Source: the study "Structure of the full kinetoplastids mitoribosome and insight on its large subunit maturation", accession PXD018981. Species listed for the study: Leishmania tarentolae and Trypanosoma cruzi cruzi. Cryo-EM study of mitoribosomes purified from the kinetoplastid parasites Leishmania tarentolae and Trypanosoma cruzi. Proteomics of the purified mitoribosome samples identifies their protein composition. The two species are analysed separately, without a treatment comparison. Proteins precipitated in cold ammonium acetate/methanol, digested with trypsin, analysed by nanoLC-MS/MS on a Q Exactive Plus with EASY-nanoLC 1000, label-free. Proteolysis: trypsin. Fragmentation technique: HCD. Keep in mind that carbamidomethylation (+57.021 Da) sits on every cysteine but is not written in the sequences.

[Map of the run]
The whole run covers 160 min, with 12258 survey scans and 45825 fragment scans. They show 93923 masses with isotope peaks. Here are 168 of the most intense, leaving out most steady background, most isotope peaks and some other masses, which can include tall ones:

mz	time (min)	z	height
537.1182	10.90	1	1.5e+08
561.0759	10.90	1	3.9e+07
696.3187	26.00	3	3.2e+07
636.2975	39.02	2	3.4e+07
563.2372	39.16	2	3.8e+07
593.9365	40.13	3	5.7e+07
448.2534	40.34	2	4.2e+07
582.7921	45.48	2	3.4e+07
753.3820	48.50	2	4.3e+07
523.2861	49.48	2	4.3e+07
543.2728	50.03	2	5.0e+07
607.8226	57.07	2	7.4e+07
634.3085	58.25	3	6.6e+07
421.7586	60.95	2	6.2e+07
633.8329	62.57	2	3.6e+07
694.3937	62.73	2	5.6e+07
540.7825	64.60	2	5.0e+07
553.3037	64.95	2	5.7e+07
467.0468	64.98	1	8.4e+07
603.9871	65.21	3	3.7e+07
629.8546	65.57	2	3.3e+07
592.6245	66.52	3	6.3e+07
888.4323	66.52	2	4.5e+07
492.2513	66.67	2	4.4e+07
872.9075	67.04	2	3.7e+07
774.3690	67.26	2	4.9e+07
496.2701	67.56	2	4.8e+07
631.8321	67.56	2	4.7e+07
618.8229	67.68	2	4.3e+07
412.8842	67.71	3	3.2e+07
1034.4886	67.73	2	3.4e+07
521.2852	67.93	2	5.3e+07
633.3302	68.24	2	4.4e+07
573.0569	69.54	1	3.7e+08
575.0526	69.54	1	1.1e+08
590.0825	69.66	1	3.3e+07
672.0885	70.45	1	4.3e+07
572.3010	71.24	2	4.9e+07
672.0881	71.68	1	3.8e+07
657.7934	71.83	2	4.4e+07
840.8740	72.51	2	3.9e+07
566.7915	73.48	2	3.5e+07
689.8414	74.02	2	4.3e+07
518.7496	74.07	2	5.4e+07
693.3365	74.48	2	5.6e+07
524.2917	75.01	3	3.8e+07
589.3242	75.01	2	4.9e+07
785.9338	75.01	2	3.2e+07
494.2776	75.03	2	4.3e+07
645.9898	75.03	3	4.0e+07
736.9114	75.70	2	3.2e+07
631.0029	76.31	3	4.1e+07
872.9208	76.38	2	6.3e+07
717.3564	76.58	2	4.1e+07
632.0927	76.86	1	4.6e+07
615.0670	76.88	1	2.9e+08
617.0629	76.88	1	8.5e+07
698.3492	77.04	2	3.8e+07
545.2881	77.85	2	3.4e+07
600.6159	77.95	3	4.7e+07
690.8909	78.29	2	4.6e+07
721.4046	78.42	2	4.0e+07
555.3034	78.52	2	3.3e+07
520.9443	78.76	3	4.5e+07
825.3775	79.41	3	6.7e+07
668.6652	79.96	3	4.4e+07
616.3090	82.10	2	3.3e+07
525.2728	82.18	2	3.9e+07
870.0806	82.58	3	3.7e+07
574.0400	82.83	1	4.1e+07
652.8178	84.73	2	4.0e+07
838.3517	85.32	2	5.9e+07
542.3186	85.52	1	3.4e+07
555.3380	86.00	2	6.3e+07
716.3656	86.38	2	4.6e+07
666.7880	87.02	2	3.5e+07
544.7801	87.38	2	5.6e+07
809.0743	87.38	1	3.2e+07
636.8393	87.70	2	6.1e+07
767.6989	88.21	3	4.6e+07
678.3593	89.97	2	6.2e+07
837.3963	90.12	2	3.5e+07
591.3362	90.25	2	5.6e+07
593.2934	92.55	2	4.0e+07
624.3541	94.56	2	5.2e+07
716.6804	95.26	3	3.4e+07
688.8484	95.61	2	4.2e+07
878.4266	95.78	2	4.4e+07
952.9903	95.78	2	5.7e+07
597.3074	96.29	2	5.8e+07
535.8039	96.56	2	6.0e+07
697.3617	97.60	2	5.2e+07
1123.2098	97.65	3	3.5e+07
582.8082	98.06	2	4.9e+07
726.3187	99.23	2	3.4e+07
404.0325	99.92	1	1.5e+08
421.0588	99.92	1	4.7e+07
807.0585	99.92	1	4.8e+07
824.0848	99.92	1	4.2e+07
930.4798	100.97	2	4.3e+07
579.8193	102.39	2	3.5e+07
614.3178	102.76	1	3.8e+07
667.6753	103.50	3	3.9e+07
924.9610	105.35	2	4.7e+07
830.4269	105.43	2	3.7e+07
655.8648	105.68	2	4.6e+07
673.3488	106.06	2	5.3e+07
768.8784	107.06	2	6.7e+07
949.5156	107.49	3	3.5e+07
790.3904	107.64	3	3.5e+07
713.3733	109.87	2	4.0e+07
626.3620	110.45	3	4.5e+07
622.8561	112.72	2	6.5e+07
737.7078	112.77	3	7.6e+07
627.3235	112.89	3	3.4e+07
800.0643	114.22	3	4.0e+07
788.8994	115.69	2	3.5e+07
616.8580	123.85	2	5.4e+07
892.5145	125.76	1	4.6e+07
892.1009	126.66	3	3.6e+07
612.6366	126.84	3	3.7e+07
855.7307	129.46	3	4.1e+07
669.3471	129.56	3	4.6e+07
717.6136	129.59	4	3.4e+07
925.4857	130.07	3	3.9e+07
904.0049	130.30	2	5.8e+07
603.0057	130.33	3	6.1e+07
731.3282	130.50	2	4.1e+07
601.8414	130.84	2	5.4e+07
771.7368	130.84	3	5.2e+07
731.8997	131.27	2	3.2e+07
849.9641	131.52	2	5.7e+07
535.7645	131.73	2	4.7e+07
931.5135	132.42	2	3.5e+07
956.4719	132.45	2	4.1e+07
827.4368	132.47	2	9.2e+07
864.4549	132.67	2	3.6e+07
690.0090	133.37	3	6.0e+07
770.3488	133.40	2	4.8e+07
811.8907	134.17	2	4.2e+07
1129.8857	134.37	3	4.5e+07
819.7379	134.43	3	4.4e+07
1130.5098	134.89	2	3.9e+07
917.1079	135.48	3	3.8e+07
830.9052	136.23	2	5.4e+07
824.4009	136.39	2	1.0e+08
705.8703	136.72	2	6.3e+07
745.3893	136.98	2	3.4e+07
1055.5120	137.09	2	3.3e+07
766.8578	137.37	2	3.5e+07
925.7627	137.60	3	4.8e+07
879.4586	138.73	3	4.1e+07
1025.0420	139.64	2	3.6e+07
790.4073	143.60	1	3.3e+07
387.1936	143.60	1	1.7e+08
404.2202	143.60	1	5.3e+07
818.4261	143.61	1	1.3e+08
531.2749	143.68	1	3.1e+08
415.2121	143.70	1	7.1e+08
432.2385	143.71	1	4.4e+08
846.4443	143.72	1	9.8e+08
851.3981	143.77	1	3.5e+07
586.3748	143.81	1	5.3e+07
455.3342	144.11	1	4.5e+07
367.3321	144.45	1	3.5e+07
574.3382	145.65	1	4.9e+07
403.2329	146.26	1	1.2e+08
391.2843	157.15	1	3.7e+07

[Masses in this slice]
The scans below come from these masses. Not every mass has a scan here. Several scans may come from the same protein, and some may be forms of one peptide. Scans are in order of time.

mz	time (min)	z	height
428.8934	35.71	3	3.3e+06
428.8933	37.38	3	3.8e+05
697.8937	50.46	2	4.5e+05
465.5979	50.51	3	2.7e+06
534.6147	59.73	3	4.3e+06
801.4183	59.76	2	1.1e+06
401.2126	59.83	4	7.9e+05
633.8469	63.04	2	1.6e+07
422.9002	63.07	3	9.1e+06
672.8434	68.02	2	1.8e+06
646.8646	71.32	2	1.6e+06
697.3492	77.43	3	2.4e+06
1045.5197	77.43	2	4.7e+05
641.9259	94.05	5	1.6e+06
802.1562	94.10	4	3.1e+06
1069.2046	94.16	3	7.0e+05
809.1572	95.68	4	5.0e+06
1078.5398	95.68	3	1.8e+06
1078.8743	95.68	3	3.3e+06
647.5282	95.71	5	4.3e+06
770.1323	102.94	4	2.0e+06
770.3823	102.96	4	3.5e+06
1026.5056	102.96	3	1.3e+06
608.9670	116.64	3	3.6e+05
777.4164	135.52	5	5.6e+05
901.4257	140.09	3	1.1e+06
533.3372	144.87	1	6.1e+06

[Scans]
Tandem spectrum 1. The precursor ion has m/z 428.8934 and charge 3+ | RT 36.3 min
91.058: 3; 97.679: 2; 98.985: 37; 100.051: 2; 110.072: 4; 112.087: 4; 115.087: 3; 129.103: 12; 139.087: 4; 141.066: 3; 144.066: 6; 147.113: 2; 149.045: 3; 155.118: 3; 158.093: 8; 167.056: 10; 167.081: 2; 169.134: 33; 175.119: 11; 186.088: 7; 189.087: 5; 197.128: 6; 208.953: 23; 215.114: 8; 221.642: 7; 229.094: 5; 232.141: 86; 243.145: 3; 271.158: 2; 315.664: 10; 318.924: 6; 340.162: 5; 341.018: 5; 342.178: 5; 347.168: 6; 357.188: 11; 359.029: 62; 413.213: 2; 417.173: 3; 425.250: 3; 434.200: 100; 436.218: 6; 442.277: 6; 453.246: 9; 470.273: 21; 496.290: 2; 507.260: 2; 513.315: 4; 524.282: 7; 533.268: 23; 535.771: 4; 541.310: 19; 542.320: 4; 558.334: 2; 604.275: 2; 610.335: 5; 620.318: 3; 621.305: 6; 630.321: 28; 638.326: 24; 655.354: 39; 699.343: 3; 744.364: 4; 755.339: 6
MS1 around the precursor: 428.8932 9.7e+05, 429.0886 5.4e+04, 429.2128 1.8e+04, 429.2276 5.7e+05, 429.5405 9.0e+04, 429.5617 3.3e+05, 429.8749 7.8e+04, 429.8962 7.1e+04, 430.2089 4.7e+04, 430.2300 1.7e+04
Sequences that fit:
#1 TRGGGTVDKHEK 0.90
From: Uncharacterized protein (Tc00.1047053509151.20, Q4DI60, Trypanosoma cruzi)
Interpreted peaks:
| m/z | ion |
|---|---|
| 638.326 | y5-H2O |
| 541.310 | y4 |
| 129.103 | y1-H2O |
| 215.114 | b5^2 |
| 158.093 | b3^2 |
| 524.282 | y4-NH3 |
| 112.087 | imm R-NH3 |
| 110.072 | imm H |
| 744.364 | b8 |
| 413.213 | y3 |
| 271.158 | y4^2 |
| 147.113 | y1 |

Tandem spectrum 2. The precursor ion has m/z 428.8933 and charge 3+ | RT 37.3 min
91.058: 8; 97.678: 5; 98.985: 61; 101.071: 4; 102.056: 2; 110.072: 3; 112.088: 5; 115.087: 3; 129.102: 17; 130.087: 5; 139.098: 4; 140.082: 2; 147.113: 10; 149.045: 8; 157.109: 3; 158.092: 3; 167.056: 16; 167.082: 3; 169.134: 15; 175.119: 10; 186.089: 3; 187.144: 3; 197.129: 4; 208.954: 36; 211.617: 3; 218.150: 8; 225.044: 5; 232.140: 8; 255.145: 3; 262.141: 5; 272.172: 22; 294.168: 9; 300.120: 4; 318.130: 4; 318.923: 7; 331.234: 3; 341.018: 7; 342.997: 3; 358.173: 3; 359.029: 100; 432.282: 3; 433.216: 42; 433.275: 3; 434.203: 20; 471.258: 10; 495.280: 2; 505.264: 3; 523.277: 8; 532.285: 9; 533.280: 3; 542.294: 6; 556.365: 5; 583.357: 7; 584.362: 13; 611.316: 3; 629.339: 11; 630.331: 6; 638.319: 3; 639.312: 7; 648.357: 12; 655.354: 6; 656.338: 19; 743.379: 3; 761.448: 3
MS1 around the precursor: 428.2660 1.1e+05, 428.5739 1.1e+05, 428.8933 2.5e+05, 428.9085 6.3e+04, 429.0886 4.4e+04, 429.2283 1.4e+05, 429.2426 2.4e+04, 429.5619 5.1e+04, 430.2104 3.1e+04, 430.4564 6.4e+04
Sequences that fit:
#1 TRGGGTVDKHEK 0.90
From: Uncharacterized protein (Tc00.1047053509151.20, Q4DI60, Trypanosoma cruzi)
Interpreted peaks:
| m/z | ion |
|---|---|
| 656.338 | y5 |
| 129.102 | y1-H2O |
| 629.339 | b7 |
| 147.113 | y1 |
| 639.312 | y5-NH3 |
| 112.088 | imm R-NH3 |
| 130.087 | y1-NH3 |
| 505.264 | b10^2 |
| 158.092 | b3^2 |
| 110.072 | imm H |
| 102.056 | imm E |
Probably mixed in: RHQTLSETLAK/3 at m/z 428.57, with y2 218.150, b2 294.168, y3 331.234, y4 432.282, b4 523.277, y6 648.357, y7 761.448

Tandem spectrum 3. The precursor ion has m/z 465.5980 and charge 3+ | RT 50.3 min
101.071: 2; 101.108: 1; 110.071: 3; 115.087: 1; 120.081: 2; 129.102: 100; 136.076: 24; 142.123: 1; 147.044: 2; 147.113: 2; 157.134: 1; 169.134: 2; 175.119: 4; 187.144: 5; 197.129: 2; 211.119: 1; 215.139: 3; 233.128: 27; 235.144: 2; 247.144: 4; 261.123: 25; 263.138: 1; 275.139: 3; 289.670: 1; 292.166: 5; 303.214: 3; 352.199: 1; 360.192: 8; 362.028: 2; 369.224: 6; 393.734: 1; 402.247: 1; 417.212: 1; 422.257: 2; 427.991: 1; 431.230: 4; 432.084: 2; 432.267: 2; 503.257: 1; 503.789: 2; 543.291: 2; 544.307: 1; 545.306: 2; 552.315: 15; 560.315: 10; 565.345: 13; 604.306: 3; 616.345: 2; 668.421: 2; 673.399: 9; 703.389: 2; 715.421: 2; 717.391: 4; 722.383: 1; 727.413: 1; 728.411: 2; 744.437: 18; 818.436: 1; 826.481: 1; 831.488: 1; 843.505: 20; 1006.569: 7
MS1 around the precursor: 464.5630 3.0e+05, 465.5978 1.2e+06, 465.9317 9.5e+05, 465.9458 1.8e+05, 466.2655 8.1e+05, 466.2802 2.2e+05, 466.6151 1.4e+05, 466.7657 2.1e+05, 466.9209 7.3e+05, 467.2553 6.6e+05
Sequences that fit:
#1 YKPYVALQERK 0.99
From: Uncharacterized protein (LtaPh_3637500, A0A640KV49)
Interpreted peaks:
| m/z | ion |
|---|---|
| 129.102 | y1-H2O |
| 136.076 | imm Y |
| 843.505 | y7 |
| 744.437 | y6 |
| 552.315 | y9^2 |
| 560.315 | y4 |
| 673.399 | y5 |
| 360.192 | internal PYV |
| 1006.569 | y8 |
| 292.166 | b2 |
| 431.230 | internal PYVA |
| 275.139 | b2-NH3 |
| 303.214 | y2 |
| 543.291 | y4-NH3 |
| 503.789 | y8^2 |
| 101.071 | imm Q |
| 147.113 | y1 |
| 422.257 | y7^2 |
| 727.413 | y6-NH3 |
| 722.383 | b6 |
| 101.108 | imm K |
| 826.481 | y7-NH3 |

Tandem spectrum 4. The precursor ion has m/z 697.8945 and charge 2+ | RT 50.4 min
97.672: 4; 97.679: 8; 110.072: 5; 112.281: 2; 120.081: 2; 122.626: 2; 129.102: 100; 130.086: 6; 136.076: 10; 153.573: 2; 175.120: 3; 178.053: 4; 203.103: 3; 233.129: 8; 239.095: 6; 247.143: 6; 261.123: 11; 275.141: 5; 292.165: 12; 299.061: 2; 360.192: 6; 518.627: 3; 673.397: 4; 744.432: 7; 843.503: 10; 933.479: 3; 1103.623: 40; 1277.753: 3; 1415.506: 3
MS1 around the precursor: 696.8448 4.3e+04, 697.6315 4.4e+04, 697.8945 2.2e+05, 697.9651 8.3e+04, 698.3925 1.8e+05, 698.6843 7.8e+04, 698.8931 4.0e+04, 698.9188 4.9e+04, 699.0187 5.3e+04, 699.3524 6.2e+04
Same neutral mass as scan 3, at another charge and at about the same time. The peaks in common include scan 3's b2, y5, y6 and y7.
Sequences that fit:
#1 YKPYVALQERK 0.90
From: Uncharacterized protein (LtaPh_3637500, A0A640KV49)
Interpreted peaks:
| m/z | ion |
|---|---|
| 129.102 | y1-H2O |
| 1103.623 | y9 |
| 292.165 | b2 |
| 136.076 | imm Y |
| 843.503 | y7 |
| 744.432 | y6 |
| 360.192 | internal PYV |
| 130.086 | y1-NH3 |
| 275.141 | b2-NH3 |
| 673.397 | y5 |

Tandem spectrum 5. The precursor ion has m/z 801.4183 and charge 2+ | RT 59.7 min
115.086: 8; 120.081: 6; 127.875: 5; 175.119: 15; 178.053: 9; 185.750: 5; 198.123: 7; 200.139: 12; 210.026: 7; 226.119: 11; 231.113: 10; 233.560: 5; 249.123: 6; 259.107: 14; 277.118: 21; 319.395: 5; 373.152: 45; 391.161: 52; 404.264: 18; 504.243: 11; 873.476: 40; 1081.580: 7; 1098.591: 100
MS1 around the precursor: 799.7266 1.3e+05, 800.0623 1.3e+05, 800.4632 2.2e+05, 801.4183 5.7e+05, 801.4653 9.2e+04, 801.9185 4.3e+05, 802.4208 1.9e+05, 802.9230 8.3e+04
Sequences that fit:
#1 EFNLPQPEKDKTR 0.99
From: Uncharacterized protein (LtaPh_3637500, A0A640KV49)
Interpreted peaks:
| m/z | ion |
|---|---|
| 1098.591 | y9 |
| 391.161 | b3 |
| 373.152 | b3-H2O |
| 873.476 | y7 |
| 277.118 | b2 |
| 404.264 | y3 |
| 175.119 | y1 |
| 259.107 | b2-H2O |
| 226.119 | internal PQ |
| 504.243 | b4 |
| 198.123 | internal PQ-CO |
| 249.123 | a2 |
| 120.081 | imm F |

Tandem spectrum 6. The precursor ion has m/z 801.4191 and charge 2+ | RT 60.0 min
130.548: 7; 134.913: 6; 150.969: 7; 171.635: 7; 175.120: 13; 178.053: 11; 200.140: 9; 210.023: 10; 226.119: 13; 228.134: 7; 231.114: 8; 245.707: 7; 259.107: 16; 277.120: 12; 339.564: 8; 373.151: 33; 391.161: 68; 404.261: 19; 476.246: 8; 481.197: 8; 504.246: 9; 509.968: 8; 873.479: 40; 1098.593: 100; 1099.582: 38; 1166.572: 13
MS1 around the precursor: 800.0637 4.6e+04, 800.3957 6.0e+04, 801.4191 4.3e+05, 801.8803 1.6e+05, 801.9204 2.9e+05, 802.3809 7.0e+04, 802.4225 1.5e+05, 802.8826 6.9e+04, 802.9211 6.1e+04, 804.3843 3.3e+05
Same precursor as scan 5 and at about the same time. Recurring here: scan 5's b2, b3, b4, y1, y3, y7 and y9.
Sequences that fit:
#1 EFNLPQPEKDKTR 0.99
From: Uncharacterized protein (LtaPh_3637500, A0A640KV49)
Interpreted peaks:
| m/z | ion |
|---|---|
| 1098.593 | y9 |
| 391.161 | b3 |
| 873.479 | y7 |
| 373.151 | b3-H2O |
| 404.261 | y3 |
| 259.107 | b2-H2O |
| 226.119 | internal PQ |
| 175.120 | y1 |
| 277.120 | b2 |
| 504.246 | b4 |
| 200.140 | internal NL-CO |
| 228.134 | internal NL |

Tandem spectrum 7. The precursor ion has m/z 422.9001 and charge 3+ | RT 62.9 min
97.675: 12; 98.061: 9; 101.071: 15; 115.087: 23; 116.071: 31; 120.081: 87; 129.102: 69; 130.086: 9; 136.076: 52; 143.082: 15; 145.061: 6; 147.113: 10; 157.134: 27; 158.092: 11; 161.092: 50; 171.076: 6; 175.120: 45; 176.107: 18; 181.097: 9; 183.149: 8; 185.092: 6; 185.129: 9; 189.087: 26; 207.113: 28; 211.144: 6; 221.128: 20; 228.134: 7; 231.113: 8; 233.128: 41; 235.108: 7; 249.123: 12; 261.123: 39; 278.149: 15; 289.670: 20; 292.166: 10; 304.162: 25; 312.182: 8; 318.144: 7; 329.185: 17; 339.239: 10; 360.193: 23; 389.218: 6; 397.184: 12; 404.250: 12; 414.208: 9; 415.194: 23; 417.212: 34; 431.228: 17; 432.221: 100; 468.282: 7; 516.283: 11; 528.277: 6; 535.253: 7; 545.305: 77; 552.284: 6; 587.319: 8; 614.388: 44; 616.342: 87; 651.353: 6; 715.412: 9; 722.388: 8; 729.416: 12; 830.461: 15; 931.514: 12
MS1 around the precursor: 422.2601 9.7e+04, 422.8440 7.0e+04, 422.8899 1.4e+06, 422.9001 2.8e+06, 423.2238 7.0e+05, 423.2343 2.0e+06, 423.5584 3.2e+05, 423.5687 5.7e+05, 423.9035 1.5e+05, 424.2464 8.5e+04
Relative to scan 3, this peptide measures about 128.09 Da lighter. Shared peaks include scan 3's b2 and b6. Shifted by that mass: scan 3's y2 to 175.120 (y1 here), y4 to 432.221 (y3 here), y5 to 545.305 (y4 here), y6 to 616.342 (y5 here), y7 to 715.412 (y6 here).
Sequences that fit:
#1 YKPYVALQER 0.98
From: Uncharacterized protein (LtaPh_3637500, A0A640KV49)
Interpreted peaks:
| m/z | ion |
|---|---|
| 432.221 | y3 |
| 616.342 | y5 |
| 545.305 | y4 |
| 136.076 | imm Y |
| 175.120 | y1 |
| 304.162 | y2 |
| 415.194 | y3-NH3 |
| 360.193 | internal PYV |
| 431.228 | y7-NH3^2 |
| 101.071 | imm Q |
| 158.092 | y1-NH3 |
| 292.166 | b2 |
| 414.208 | y3-H2O |
| 715.412 | y6 |
| 722.388 | b6 |
| 535.253 | b4-NH3 |
| 651.353 | b5 |
| 389.218 | b3 |
| 528.277 | y4-NH3 |
| 552.284 | b4 |
Probably mixed in: TSFTTDPLKEK/3 at m/z 422.89, with y1 147.113, b2 189.087, y3 404.250, y5 614.388, y6 729.416, y7 830.461, y8 931.514

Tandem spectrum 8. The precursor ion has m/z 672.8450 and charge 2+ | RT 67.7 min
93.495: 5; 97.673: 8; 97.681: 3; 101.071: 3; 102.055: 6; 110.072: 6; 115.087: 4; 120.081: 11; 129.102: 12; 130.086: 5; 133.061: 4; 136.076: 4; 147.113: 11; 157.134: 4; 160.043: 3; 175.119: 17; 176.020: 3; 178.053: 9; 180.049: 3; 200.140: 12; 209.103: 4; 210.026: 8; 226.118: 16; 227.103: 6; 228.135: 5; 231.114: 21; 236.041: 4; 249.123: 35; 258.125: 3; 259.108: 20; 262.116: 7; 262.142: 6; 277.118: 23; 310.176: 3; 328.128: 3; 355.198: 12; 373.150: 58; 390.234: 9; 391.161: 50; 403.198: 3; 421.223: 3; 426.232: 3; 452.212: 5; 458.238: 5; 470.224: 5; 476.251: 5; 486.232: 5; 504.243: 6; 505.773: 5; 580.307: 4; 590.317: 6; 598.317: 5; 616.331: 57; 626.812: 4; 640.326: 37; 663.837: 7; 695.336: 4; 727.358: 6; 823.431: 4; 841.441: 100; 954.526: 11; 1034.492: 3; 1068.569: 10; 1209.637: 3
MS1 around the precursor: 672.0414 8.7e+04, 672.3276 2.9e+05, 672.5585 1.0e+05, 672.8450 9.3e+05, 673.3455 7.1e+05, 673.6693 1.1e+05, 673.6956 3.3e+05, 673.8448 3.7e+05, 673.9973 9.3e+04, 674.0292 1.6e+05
Relative to scan 5, the neutral mass is about 257.15 Da lighter. The peaks in common include scan 5's b2, b3 and b4. Shifted by that mass: that scan's y3 to 147.113 (y1 here), y7 to 616.331 (y5 here), y9 to 841.441 (y7 here).
Sequences that fit:
#1 EFNLPQPEKDK 0.99
From: Uncharacterized protein (LtaPh_3637500, A0A640KV49)
Interpreted peaks:
| m/z | ion |
|---|---|
| 841.441 | y7 |
| 373.150 | b3-H2O |
| 616.331 | y5 |
| 391.161 | b3 |
| 249.123 | a2 |
| 277.118 | b2 |
| 259.108 | b2-H2O |
| 226.118 | internal PQ |
| 129.102 | y1-H2O |
| 355.198 | internal PEK |
| 200.140 | internal NL-CO |
| 147.113 | y1 |
| 954.526 | y8 |
| 120.081 | imm F |
| 1068.569 | y9 |
| 390.234 | y3 |
| 663.837 | precursor-H2O^2 |
| 227.103 | internal PE |
| 504.243 | b4 |
| 727.358 | y6-NH3 |
| 102.055 | a1 |
| 262.142 | y2 |
| 228.135 | internal NL |
| 476.251 | a4 |
| 130.086 | y1-NH3 |
| 470.224 | internal PEKD |
| 486.232 | b4-H2O |
| 452.212 | internal PQPE |
| 598.317 | y5-H2O |
| 823.431 | y7-H2O |
| 580.307 | internal PQPEK |
| 695.336 | internal PQPEKD |
| 421.223 | y7^2 |
| 101.071 | imm Q |

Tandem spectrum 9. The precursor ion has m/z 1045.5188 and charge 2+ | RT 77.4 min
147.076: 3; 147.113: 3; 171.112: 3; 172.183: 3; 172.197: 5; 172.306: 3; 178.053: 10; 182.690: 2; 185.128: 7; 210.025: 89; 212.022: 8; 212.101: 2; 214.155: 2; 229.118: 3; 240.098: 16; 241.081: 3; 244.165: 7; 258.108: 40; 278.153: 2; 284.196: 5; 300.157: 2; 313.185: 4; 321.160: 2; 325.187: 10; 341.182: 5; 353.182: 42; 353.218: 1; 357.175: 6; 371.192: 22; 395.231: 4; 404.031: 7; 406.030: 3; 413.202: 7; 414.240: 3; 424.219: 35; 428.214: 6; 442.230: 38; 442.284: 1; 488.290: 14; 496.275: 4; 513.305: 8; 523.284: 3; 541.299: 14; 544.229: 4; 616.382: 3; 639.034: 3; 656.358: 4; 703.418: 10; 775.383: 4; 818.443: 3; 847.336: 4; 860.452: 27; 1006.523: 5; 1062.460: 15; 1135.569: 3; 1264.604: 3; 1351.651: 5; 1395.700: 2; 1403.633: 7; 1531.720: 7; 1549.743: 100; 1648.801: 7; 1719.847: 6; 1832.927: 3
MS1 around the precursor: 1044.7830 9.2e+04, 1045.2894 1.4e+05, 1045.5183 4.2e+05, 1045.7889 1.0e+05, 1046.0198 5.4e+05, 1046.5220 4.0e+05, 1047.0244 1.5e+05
Sequences that fit:
#1 EQIAVPTSEESTDSKPLMK 0.99
From: Uncharacterized protein (LtaPh_3637500, A0A640KV49)
Interpreted peaks:
| m/z | ion |
|---|---|
| 1549.743 | y14 |
| 353.182 | b3-H2O |
| 258.108 | b2 |
| 442.230 | b4 |
| 424.219 | b4-H2O |
| 371.192 | b3 |
| 240.098 | b2-H2O |
| 488.290 | y4 |
| 541.299 | b5 |
| 703.418 | y6 |
| 513.305 | a5 |
| 1648.801 | y15 |
| 185.128 | internal IA |
| 1531.720 | y14-H2O |
| 428.214 | internal DSKP |
| 1719.847 | y16 |
| 1351.651 | y12 |
| 1006.523 | y9 |
| 284.196 | internal IAV |
| 313.185 | internal QIA |
| 523.284 | b5-H2O |
| 1264.604 | y11 |
| 171.112 | internal AV |
| 241.081 | b2-NH3 |
| 147.113 | y1 |
| 616.382 | y5 |
| 818.443 | y7 |
| 1832.927 | y17 |
| 1135.569 | y10 |
| 278.153 | y2 |

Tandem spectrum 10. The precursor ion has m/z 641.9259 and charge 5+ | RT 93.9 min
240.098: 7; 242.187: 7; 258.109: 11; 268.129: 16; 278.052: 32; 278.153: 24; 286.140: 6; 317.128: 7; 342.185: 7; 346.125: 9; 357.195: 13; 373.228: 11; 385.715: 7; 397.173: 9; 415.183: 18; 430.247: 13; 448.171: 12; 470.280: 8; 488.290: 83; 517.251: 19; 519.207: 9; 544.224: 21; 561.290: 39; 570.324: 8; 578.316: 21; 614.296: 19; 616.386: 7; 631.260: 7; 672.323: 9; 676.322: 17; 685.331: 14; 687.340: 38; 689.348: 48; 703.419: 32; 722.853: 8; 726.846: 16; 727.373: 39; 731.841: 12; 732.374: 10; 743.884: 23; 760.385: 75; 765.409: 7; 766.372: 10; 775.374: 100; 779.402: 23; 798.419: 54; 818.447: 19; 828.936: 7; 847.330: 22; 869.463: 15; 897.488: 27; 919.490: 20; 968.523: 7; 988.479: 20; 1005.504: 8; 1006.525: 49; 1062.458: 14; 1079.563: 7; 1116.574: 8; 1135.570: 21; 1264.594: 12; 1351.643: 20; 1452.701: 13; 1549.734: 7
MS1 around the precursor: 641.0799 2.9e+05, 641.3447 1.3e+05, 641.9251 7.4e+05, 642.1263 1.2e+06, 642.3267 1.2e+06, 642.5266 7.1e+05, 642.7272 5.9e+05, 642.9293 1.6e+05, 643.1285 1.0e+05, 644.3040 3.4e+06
Relative to scan 9, this peptide measures about 1115.57 Da heavier. The peaks in common include that scan's y4, y5, y6, y7, y9, y10, y12 and y14.
Sequences that fit:
#1 KIMGMQAPMKEQIAVPTSEESTDSKPLMK 0.99
From: Uncharacterized protein (LtaPh_3637500, A0A640KV49)
Interpreted peaks:
| m/z | ion |
|---|---|
| 775.374 | y14^2 |
| 488.290 | y4 |
| 760.385 | b7 |
| 1006.525 | y9 |
| 689.348 | b6 |
| 561.290 | b5 |
| 687.340 | b12^2 |
| 703.419 | y6 |
| 278.153 | y2 |
| 743.884 | b13^2 |
| 779.402 | b14^2 |
| 544.224 | internal PTSEE |
| 1135.570 | y10 |
| 1351.643 | y12 |
| 919.490 | y8 |
| 988.479 | b9 |
| 614.296 | internal PMKEQ |
| 818.447 | y7 |
| 517.251 | y14^3 |
| 415.183 | internal PTSE |
| 676.322 | y12^2 |
| 268.129 | internal PTS-H2O |
| 726.846 | y13^2 |
| 430.247 | b4 |
| 357.195 | internal PMK |
| 1452.701 | y13 |
| 448.171 | internal MGMQ |
| 258.109 | internal EQ |
| 373.228 | b3 |
| 766.372 | y14-H2O^2 |
| 672.323 | b6-NH3 |
| 346.125 | internal SEE |
| 1116.574 | b10 |
| 470.280 | y4-H2O |
| 616.386 | y5 |
| 317.128 | internal GMQ |
| 1549.734 | y14 |
| 631.260 | internal PTSEES |
| 342.185 | internal PLM |
| 240.098 | internal EQ-H2O |
| 242.187 | b2 |
| 828.936 | b15^2 |
| 286.140 | internal PTS |

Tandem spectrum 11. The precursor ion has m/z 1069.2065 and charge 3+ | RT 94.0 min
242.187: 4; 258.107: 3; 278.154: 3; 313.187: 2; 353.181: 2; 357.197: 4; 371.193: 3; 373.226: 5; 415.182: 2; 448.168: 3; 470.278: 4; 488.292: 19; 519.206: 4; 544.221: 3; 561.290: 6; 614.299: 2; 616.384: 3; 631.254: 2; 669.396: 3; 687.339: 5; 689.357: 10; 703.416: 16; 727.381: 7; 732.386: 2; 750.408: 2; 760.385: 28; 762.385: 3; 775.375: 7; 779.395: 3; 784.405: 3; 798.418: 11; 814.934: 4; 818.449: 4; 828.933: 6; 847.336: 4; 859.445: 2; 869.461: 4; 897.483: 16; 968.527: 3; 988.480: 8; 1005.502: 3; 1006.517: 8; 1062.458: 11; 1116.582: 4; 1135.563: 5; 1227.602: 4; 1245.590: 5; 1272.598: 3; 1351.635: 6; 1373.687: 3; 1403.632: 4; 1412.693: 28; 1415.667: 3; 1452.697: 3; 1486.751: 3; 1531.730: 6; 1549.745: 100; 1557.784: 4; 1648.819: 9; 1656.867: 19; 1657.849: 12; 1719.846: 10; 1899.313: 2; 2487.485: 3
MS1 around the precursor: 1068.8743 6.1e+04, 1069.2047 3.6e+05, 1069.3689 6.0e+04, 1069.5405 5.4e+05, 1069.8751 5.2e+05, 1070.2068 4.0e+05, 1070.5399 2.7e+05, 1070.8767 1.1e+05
The same neutral mass as scan 10, in a different charge state and at about the same time. The peaks in common include that scan's y6, y7, y9, y10, y12, y13, y14 and y14^2.
Sequences that fit:
#1 KIMGMQAPMKEQIAVPTSEESTDSKPLMK 0.99
From: Uncharacterized protein (LtaPh_3637500, A0A640KV49)
Interpreted peaks:
| m/z | ion |
|---|---|
| 1549.745 | y14 |
| 760.385 | b7 |
| 488.292 | y4 |
| 1656.867 | b15 |
| 703.416 | y6 |
| 689.357 | b6 |
| 1719.846 | y16 |
| 1648.819 | y15 |
| 1006.517 | y9 |
| 988.480 | b9 |
| 727.381 | internal PMKEQI |
| 775.375 | y14^2 |
| 1531.730 | y14-H2O |
| 828.933 | b15^2 |
| 561.290 | b5 |
| 1351.635 | y12 |
| 1135.563 | y10 |
| 1245.590 | b11 |
| 687.339 | b12^2 |
| 373.226 | b3 |
| 818.449 | y7 |
| 1557.784 | b14 |
| 1116.582 | b10 |
| 242.187 | b2 |
| 357.197 | internal PMK |
| 1227.602 | b11-H2O |
| 470.278 | y4-H2O |
| 278.154 | y2 |
| 1452.697 | y13 |
| 448.168 | internal MGMQ |
| 616.384 | y5 |
| 779.395 | b14^2 |
| 371.193 | internal EQI |
| 258.107 | internal EQ |
| 1373.687 | b12 |
| 1486.751 | b13 |
| 631.254 | internal PTSEES |
| 732.386 | a7 |
| 313.187 | internal QIA |
| 614.299 | b11-H2O^2 |
| 415.182 | internal PTSE |
| 353.181 | internal EQI-H2O |

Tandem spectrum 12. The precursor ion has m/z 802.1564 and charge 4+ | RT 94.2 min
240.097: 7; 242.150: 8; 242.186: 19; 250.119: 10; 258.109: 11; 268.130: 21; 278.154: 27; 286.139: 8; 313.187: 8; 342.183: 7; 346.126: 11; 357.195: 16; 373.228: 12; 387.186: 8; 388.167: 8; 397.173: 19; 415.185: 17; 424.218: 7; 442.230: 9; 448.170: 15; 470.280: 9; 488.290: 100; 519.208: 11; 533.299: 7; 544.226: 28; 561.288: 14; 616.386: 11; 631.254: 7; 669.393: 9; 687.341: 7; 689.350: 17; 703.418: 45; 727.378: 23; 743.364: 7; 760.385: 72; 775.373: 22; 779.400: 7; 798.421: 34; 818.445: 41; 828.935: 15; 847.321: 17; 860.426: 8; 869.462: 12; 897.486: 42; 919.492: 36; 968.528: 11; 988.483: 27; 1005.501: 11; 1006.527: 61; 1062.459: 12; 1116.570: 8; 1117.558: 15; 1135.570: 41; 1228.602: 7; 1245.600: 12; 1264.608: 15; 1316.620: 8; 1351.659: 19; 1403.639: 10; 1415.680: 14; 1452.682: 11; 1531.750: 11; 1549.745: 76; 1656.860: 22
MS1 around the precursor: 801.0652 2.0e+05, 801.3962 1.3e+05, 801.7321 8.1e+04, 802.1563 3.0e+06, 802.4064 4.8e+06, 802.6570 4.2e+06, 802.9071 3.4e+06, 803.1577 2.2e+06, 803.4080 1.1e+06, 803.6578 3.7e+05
The same neutral mass as scan 11, in a different charge state and at about the same time. Shared peaks include scan 11's y6, y7, y9, y10, y12, y13, y14 and y14^2.
Sequences that fit:
#1 KIMGMQAPMKEQIAVPTSEESTDSKPLMK 0.99
From: Uncharacterized protein (LtaPh_3637500, A0A640KV49)
Interpreted peaks:
| m/z | ion |
|---|---|
| 488.290 | y4 |
| 1549.745 | y14 |
| 760.385 | b7 |
| 1006.527 | y9 |
| 703.418 | y6 |
| 818.445 | y7 |
| 1135.570 | y10 |
| 919.492 | y8 |
| 544.226 | internal PTSEE |
| 278.154 | y2 |
| 988.483 | b9 |
| 727.378 | internal PMKEQI |
| 775.373 | y14^2 |
| 1656.860 | b15 |
| 268.130 | internal PTS-H2O |
| 1351.659 | y12 |
| 242.186 | b2 |
| 689.350 | b6 |
| 415.185 | internal PTSE |
| 357.195 | internal PMK |
| 1117.558 | y10-H2O |
| 448.170 | internal MGMQ |
| 1264.608 | y11 |
| 828.935 | b15^2 |
| 561.288 | b5 |
| 1245.600 | b11 |
| 373.228 | b3 |
| 346.126 | internal SEE |
| 258.109 | internal EQ |
| 1452.682 | y13 |
| 616.386 | y5 |
| 1531.750 | y14-H2O |
| 470.280 | y4-H2O |
| 442.230 | internal EQIA |
| 388.167 | internal GMQA |
| 1116.570 | b10 |
| 286.139 | internal PTS |
| 313.187 | internal QIA |
| 860.426 | y16^2 |
| 242.150 | internal QI |
| 743.364 | b7-NH3 |
| 240.097 | internal EQ-H2O |
| 1228.602 | b11-NH3 |
| 342.183 | internal PLM |
| 779.400 | b14^2 |
| 631.254 | internal PTSEES |
| 687.341 | b12^2 |

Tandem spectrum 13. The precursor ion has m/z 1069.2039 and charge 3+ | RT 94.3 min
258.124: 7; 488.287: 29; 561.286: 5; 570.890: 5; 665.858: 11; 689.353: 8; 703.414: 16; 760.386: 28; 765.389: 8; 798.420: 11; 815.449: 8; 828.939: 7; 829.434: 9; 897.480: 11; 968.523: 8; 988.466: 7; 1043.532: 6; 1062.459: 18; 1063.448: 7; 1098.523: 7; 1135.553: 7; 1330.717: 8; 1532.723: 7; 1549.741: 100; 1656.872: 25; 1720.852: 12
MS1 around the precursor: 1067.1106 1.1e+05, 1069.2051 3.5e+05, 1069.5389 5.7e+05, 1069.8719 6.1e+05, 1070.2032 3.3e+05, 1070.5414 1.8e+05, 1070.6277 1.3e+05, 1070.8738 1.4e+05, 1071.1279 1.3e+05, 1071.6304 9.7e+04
The same neutral mass as scan 10, at another charge and at about the same time. Shared peaks include that scan's b6, b7, b9, b15^2, y4, y6, y10 and y14.
Sequences that fit:
#1 KIMGMQAPMKEQIAVPTSEESTDSKPLMK 0.90
From: Uncharacterized protein (LtaPh_3637500, A0A640KV49)
Interpreted peaks:
| m/z | ion |
|---|---|
| 1549.741 | y14 |
| 488.287 | y4 |
| 760.386 | b7 |
| 1656.872 | b15 |
| 703.414 | y6 |
| 829.434 | b15^2 iso1 |
| 689.353 | b6 |
| 988.466 | b9 |
| 1135.553 | y10 |
| 1532.723 | y14-NH3 |
| 828.939 | b15^2 |
| 561.286 | b5 |

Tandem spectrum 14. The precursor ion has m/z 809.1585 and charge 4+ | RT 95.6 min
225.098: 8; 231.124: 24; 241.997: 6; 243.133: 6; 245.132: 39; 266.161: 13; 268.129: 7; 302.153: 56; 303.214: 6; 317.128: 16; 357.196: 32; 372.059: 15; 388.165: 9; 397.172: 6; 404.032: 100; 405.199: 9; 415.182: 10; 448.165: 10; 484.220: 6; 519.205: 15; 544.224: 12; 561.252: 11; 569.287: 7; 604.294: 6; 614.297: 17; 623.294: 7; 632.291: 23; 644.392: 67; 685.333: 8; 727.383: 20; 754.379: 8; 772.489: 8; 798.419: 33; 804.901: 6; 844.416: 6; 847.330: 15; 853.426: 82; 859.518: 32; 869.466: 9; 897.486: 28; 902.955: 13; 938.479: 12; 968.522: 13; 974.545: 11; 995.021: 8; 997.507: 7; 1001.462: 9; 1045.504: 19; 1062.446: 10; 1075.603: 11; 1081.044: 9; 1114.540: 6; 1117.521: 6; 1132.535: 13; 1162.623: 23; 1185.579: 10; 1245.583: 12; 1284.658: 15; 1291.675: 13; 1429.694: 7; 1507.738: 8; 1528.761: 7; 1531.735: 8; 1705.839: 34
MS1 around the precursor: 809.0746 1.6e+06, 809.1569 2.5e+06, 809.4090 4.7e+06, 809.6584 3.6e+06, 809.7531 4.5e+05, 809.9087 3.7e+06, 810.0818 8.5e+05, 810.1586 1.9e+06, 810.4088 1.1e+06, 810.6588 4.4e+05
Sequences that fit:
#1 IMGMQAPMKEQIAVPTSEESTDSKPLMKR 0.99
From: Uncharacterized protein (LtaPh_3637500, A0A640KV49)
Interpreted peaks:
| m/z | ion |
|---|---|
| 853.426 | y15^2 |
| 644.392 | y5 |
| 302.153 | b3 |
| 245.132 | b2 |
| 1705.839 | y15 |
| 859.518 | y7 |
| 357.196 | internal PMK |
| 1162.623 | y10 |
| 632.291 | b6 |
| 727.383 | internal PMKEQI |
| 614.297 | internal PMKEQ |
| 317.128 | internal GMQ |
| 1291.675 | y11 |
| 902.955 | y16^2 |
| 544.224 | b5-NH3 |
| 938.479 | y17^2 |
| 1245.583 | b11 |
| 1075.603 | y9 |
| 561.252 | b5 |
| 974.545 | y8 |
| 415.182 | b4-H2O |
| 388.165 | internal GMQA |
| 1507.738 | y13 |
| 754.379 | y13^2 |
| 772.489 | y6 |
| 995.021 | y18^2 |
| 623.294 | b11^2 |
| 1528.761 | b14 |
| 569.287 | y15^3 |
| 1429.694 | b13 |
| 303.214 | y2 |
| 804.901 | y14^2 |
| 1117.521 | b10 |
| 604.294 | a6 |
| 844.416 | y15-H2O^2 |

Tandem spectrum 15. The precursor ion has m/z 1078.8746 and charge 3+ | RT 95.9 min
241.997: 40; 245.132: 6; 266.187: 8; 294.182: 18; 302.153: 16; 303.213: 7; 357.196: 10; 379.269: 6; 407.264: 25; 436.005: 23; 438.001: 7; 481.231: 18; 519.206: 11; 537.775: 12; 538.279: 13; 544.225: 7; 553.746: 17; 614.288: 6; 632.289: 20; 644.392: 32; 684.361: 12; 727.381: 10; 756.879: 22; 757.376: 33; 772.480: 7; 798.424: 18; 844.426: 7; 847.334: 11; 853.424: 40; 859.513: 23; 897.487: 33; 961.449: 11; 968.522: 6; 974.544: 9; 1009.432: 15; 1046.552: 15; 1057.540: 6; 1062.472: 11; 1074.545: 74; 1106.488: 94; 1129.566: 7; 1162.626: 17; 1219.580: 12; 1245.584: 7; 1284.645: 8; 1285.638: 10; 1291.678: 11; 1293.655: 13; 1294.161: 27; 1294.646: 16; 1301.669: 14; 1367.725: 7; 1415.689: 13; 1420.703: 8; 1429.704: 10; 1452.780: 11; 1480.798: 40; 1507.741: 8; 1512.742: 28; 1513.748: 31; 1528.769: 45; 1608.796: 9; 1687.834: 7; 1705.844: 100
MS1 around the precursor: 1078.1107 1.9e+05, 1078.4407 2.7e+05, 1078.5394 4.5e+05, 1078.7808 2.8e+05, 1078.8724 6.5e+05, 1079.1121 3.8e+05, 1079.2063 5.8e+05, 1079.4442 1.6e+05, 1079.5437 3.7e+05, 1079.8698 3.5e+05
Sequences that fit:
#1 IMGMQAPMKEQIAVPTSEESTDSKPLMKR via the M+1 peak 0.99
From: Uncharacterized protein (LtaPh_3637500, A0A640KV49)
Interpreted peaks:
| m/z | ion |
|---|---|
| 1705.844 | y15 |
| 1528.769 | b14 |
| 853.424 | y15^2 |
| 644.392 | y5 |
| 859.513 | y7 |
| 632.289 | b6 |
| 1162.626 | y10 |
| 302.153 | b3 |
| 1301.669 | y23^2 |
| 1291.678 | y11 |
| 727.381 | internal PMKEQI |
| 357.196 | internal PMK |
| 1429.704 | b13 |
| 974.544 | y8 |
| 1608.796 | y14 |
| 1507.741 | y13 |
| 1420.703 | y12 |
| 1687.834 | y15-H2O |
| 1245.584 | b11 |
| 544.225 | b5-NH3 |
| 772.480 | y6 |
| 303.213 | y2 |
| 844.426 | y15-H2O^2 |
| 245.132 | b2 |

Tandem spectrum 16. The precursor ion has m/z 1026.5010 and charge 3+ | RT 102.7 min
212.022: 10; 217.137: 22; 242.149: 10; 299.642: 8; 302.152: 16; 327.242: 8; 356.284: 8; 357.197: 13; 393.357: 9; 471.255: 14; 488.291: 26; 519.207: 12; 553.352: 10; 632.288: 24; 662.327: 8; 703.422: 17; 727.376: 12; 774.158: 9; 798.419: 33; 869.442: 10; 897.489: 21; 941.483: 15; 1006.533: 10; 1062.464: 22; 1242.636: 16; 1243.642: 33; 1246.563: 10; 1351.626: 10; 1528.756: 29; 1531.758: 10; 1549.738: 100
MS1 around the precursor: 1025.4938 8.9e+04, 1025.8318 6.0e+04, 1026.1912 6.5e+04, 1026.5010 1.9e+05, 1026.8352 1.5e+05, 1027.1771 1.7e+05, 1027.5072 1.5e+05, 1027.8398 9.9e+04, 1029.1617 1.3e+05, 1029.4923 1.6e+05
Compared with scan 13, this peptide measures about 128.11 Da lighter. Shared peaks include scan 13's y4, y6 and y14. Shifted by that mass: scan 13's b7 to 632.288 (b6 here), b15 to 1528.756 (b14 here).
Sequences that fit:
#1 IMGMQAPMKEQIAVPTSEESTDSKPLMK 0.90
From: Uncharacterized protein (LtaPh_3637500, A0A640KV49)
Interpreted peaks:
| m/z | ion |
|---|---|
| 1549.738 | y14 |
| 1528.756 | b14 |
| 488.291 | y4 |
| 632.288 | b6 |
| 217.137 | a2 |
| 703.422 | y6 |
| 302.152 | b3 |
| 471.255 | y4-NH3 |
| 357.197 | internal PMK |
| 727.376 | internal PMKEQI |
| 242.149 | internal QI |
| 1531.758 | y14-H2O |
| 1351.626 | y12 |
| 1006.533 | y9 |

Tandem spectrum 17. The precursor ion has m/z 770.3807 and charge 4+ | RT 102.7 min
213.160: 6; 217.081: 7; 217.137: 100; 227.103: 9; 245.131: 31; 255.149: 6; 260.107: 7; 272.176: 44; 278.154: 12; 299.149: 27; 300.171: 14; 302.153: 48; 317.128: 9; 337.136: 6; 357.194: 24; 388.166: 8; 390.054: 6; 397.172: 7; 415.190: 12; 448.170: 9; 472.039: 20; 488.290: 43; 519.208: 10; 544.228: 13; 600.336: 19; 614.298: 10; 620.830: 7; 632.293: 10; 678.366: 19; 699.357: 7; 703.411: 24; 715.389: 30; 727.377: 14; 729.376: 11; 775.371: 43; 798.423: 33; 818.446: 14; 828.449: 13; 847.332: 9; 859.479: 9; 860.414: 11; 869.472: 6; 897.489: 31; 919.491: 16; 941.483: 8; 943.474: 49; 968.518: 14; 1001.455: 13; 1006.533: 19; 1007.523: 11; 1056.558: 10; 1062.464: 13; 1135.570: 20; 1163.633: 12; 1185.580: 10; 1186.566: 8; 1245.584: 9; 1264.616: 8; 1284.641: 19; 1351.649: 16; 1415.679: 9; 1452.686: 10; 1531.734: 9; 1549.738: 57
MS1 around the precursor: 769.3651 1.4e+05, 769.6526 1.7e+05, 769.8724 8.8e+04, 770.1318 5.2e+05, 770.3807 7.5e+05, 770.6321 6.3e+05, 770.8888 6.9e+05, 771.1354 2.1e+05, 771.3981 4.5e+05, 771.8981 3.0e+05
Sequences that fit:
#1 IMGMQAPMKEQIAVPTSEESTDSKPLMK via the M+1 peak 0.99
From: Uncharacterized protein (LtaPh_3637500, A0A640KV49)
Interpreted peaks:
| m/z | ion |
|---|---|
| 217.137 | a2 |
| 1549.738 | y14 |
| 302.153 | b3 |
| 775.371 | y14^2 |
| 488.290 | y4 |
| 245.131 | b2 |
| 703.411 | y6 |
| 357.194 | internal PMK |
| 1135.570 | y10 |
| 1006.533 | y9 |
| 919.491 | y8 |
| 1351.649 | y12 |
| 727.377 | internal PMKEQI |
| 818.446 | y7 |
| 544.228 | b5-NH3 |
| 415.190 | b4-H2O |
| 278.154 | y2 |
| 860.414 | y16^2 |
| 1452.686 | y13 |
| 632.293 | b6 |
| 614.298 | b11-H2O^2 |
| 1531.734 | y14-H2O |
| 317.128 | internal GMQ |
| 1245.584 | b11 |
| 448.170 | internal MGMQ |
| 1264.616 | y11 |
| 388.166 | internal GMQA |
| 260.107 | internal MQ |
| 217.081 | internal SE |

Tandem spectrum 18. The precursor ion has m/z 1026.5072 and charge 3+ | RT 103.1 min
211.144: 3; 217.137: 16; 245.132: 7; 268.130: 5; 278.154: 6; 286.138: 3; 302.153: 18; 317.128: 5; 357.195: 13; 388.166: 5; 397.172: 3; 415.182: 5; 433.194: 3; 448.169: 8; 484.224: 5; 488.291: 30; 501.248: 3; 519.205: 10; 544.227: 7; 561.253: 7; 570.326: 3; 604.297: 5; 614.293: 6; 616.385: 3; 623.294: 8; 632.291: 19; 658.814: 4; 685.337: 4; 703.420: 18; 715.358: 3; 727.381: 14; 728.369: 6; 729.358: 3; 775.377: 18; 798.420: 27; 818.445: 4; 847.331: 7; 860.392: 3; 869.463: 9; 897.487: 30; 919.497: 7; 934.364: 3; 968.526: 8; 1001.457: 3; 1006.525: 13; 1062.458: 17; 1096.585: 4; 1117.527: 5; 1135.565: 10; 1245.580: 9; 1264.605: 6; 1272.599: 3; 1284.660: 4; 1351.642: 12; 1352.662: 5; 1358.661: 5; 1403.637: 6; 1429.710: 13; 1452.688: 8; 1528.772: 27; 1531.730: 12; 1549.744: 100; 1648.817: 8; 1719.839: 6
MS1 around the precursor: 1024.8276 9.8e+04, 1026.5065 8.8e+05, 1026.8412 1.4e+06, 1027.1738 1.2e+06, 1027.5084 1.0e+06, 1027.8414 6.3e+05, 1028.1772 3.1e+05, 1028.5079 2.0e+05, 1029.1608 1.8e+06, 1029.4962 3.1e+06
The same precursor as scan 16 and at about the same time. Recurring here: scan 16's b3, b6, b14, y4, y6, y9, y12 and y14.
Sequences that fit:
#1 IMGMQAPMKEQIAVPTSEESTDSKPLMK 0.99
From: Uncharacterized protein (LtaPh_3637500, A0A640KV49)
Interpreted peaks:
| m/z | ion |
|---|---|
| 1549.744 | y14 |
| 488.291 | y4 |
| 1528.772 | b14 |
| 632.291 | b6 |
| 703.420 | y6 |
| 775.377 | y14^2 |
| 302.153 | b3 |
| 217.137 | a2 |
| 727.381 | internal PMKEQI |
| 1006.525 | y9 |
| 1429.710 | b13 |
| 357.195 | internal PMK |
| 1351.642 | y12 |
| 1531.730 | y14-H2O |
| 1135.565 | y10 |
| 1245.580 | b11 |
| 1452.688 | y13 |
| 1648.817 | y15 |
| 623.294 | b11^2 |
| 448.169 | internal MGMQ |
| 544.227 | b5-NH3 |
| 245.132 | b2 |
| 919.497 | y8 |
| 561.253 | b5 |
| 278.154 | y2 |
| 614.293 | b11-H2O^2 |
| 1719.839 | y16 |
| 1264.605 | y11 |
| 1358.661 | b12 |
| 388.166 | internal GMQA |
| 268.130 | internal PTS-H2O |
| 317.128 | internal GMQ |
| 604.297 | a6 |
| 415.182 | b4-H2O |
| 1117.527 | b10 |
| 818.445 | y7 |
| 211.144 | internal PL |
| 433.194 | b4 |
| 860.392 | b8 |
| 715.358 | b13^2 |
| 286.138 | internal PTS |
| 616.385 | y5 |

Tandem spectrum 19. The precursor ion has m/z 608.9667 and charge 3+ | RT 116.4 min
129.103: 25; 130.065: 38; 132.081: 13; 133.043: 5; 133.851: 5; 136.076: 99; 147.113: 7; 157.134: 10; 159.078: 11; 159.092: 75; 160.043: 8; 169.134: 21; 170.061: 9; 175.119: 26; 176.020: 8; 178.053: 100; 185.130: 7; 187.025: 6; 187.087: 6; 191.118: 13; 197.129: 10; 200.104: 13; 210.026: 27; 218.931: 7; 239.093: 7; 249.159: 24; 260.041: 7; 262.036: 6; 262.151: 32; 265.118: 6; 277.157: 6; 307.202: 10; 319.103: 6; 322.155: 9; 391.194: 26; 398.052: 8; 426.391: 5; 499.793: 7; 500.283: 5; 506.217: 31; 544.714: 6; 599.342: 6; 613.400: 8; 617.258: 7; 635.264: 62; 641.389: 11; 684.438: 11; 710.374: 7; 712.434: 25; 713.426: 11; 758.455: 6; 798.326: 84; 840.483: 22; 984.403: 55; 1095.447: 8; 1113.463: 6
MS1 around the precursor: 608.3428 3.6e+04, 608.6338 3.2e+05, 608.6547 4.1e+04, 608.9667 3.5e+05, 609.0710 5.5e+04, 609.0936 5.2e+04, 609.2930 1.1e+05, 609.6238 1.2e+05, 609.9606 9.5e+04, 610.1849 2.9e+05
Sequences that fit: no confident match
Seems to contain ions of: KRGWLAQWYEDESR/3 at m/z 608.63, with y1 175.119, y2 262.151, y3 391.194, y4 506.217, y5 635.264, b5 641.389, y6 798.326, b7 840.483, y7 984.403

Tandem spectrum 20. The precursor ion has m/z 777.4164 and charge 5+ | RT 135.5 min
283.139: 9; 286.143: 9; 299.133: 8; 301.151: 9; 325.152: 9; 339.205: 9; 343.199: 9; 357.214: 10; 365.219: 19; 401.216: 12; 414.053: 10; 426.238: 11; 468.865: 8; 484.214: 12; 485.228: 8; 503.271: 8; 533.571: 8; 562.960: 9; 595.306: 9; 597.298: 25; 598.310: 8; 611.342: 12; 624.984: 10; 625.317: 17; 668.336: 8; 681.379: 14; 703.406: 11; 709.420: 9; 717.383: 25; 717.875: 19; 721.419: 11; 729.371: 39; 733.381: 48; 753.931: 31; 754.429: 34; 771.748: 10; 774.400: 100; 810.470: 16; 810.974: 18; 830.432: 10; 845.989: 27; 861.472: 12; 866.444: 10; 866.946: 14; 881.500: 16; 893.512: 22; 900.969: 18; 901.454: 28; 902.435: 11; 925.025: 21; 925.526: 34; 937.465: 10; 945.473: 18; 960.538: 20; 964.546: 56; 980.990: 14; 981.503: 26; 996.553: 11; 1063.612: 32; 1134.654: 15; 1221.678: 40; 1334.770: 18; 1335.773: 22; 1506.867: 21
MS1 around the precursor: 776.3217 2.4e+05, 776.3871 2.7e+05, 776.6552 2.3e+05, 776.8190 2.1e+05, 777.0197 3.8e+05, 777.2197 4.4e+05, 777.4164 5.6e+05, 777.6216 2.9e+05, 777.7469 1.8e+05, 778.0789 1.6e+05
Sequences that fit: unknown

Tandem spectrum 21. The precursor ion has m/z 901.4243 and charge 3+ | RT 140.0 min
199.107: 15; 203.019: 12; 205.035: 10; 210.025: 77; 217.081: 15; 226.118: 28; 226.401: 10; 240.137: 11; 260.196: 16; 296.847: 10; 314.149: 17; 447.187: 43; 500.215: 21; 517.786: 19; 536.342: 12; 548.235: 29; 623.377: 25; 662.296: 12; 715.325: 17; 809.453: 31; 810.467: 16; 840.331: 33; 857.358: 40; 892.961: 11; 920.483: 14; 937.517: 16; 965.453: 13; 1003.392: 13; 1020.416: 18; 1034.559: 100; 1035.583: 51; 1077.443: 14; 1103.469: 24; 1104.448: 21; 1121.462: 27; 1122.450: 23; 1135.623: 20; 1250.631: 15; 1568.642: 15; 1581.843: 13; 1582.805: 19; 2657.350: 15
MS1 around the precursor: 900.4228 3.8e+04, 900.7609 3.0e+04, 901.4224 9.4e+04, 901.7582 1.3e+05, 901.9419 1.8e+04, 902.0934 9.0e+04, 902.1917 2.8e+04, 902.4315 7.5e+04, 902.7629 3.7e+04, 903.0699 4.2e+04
Sequences that fit: no peptide assigned

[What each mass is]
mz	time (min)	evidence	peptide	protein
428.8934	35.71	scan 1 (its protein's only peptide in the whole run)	TRGGGTVDKHEK	Uncharacterized protein (Q4DI60) (rests on one peptide)
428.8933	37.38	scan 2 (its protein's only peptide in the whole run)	TRGGGTVDKHEK	Uncharacterized protein (Q4DI60) (rests on one peptide)
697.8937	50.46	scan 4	YKPYVALQERK	Uncharacterized protein (A0A640KV49)
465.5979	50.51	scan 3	YKPYVALQERK	Uncharacterized protein (A0A640KV49)
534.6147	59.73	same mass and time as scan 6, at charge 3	EFNLPQPEKDKTR	Uncharacterized protein (A0A640KV49)
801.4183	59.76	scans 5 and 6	EFNLPQPEKDKTR	Uncharacterized protein (A0A640KV49)
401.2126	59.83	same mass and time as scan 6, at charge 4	EFNLPQPEKDKTR	Uncharacterized protein (A0A640KV49)
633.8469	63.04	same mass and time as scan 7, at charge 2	YKPYVALQER	Uncharacterized protein (A0A640KV49)
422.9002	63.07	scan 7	YKPYVALQER	Uncharacterized protein (A0A640KV49)
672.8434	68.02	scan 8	EFNLPQPEKDK	Uncharacterized protein (A0A640KV49)
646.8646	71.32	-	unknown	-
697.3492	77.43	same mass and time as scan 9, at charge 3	EQIAVPTSEESTDSKPLMK	Uncharacterized protein (A0A640KV49)
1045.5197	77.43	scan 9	EQIAVPTSEESTDSKPLMK	Uncharacterized protein (A0A640KV49)
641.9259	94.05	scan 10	KIMGMQAPMKEQIAVPTSEESTDSKPLMK	Uncharacterized protein (A0A640KV49)
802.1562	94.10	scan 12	KIMGMQAPMKEQIAVPTSEESTDSKPLMK	Uncharacterized protein (A0A640KV49)
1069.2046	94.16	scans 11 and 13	KIMGMQAPMKEQIAVPTSEESTDSKPLMK	Uncharacterized protein (A0A640KV49)
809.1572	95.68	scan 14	IMGMQAPMKEQIAVPTSEESTDSKPLMKR	Uncharacterized protein (A0A640KV49)
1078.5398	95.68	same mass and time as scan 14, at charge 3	IMGMQAPMKEQIAVPTSEESTDSKPLMKR	Uncharacterized protein (A0A640KV49)
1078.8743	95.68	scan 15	IMGMQAPMKEQIAVPTSEESTDSKPLMKR via the M+1 peak	Uncharacterized protein (A0A640KV49)
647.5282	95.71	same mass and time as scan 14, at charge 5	IMGMQAPMKEQIAVPTSEESTDSKPLMKR	Uncharacterized protein (A0A640KV49)
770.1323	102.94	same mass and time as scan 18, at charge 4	IMGMQAPMKEQIAVPTSEESTDSKPLMK	Uncharacterized protein (A0A640KV49)
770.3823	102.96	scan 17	IMGMQAPMKEQIAVPTSEESTDSKPLMK via the M+1 peak	Uncharacterized protein (A0A640KV49)
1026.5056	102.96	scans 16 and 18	IMGMQAPMKEQIAVPTSEESTDSKPLMK	Uncharacterized protein (A0A640KV49)
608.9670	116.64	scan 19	unknown	-
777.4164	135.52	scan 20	unknown	-
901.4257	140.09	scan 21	unknown	-
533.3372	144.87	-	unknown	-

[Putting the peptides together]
- Scans 3, 4, 5, 6, 7, 8, 9, 10, 11, 12, 13, 14, 15, 16, 17 and 18: 8 peptides of Uncharacterized protein (LtaPh_3637500, A0A640KV49). These scans cover residues 141-193 of its 198 residues.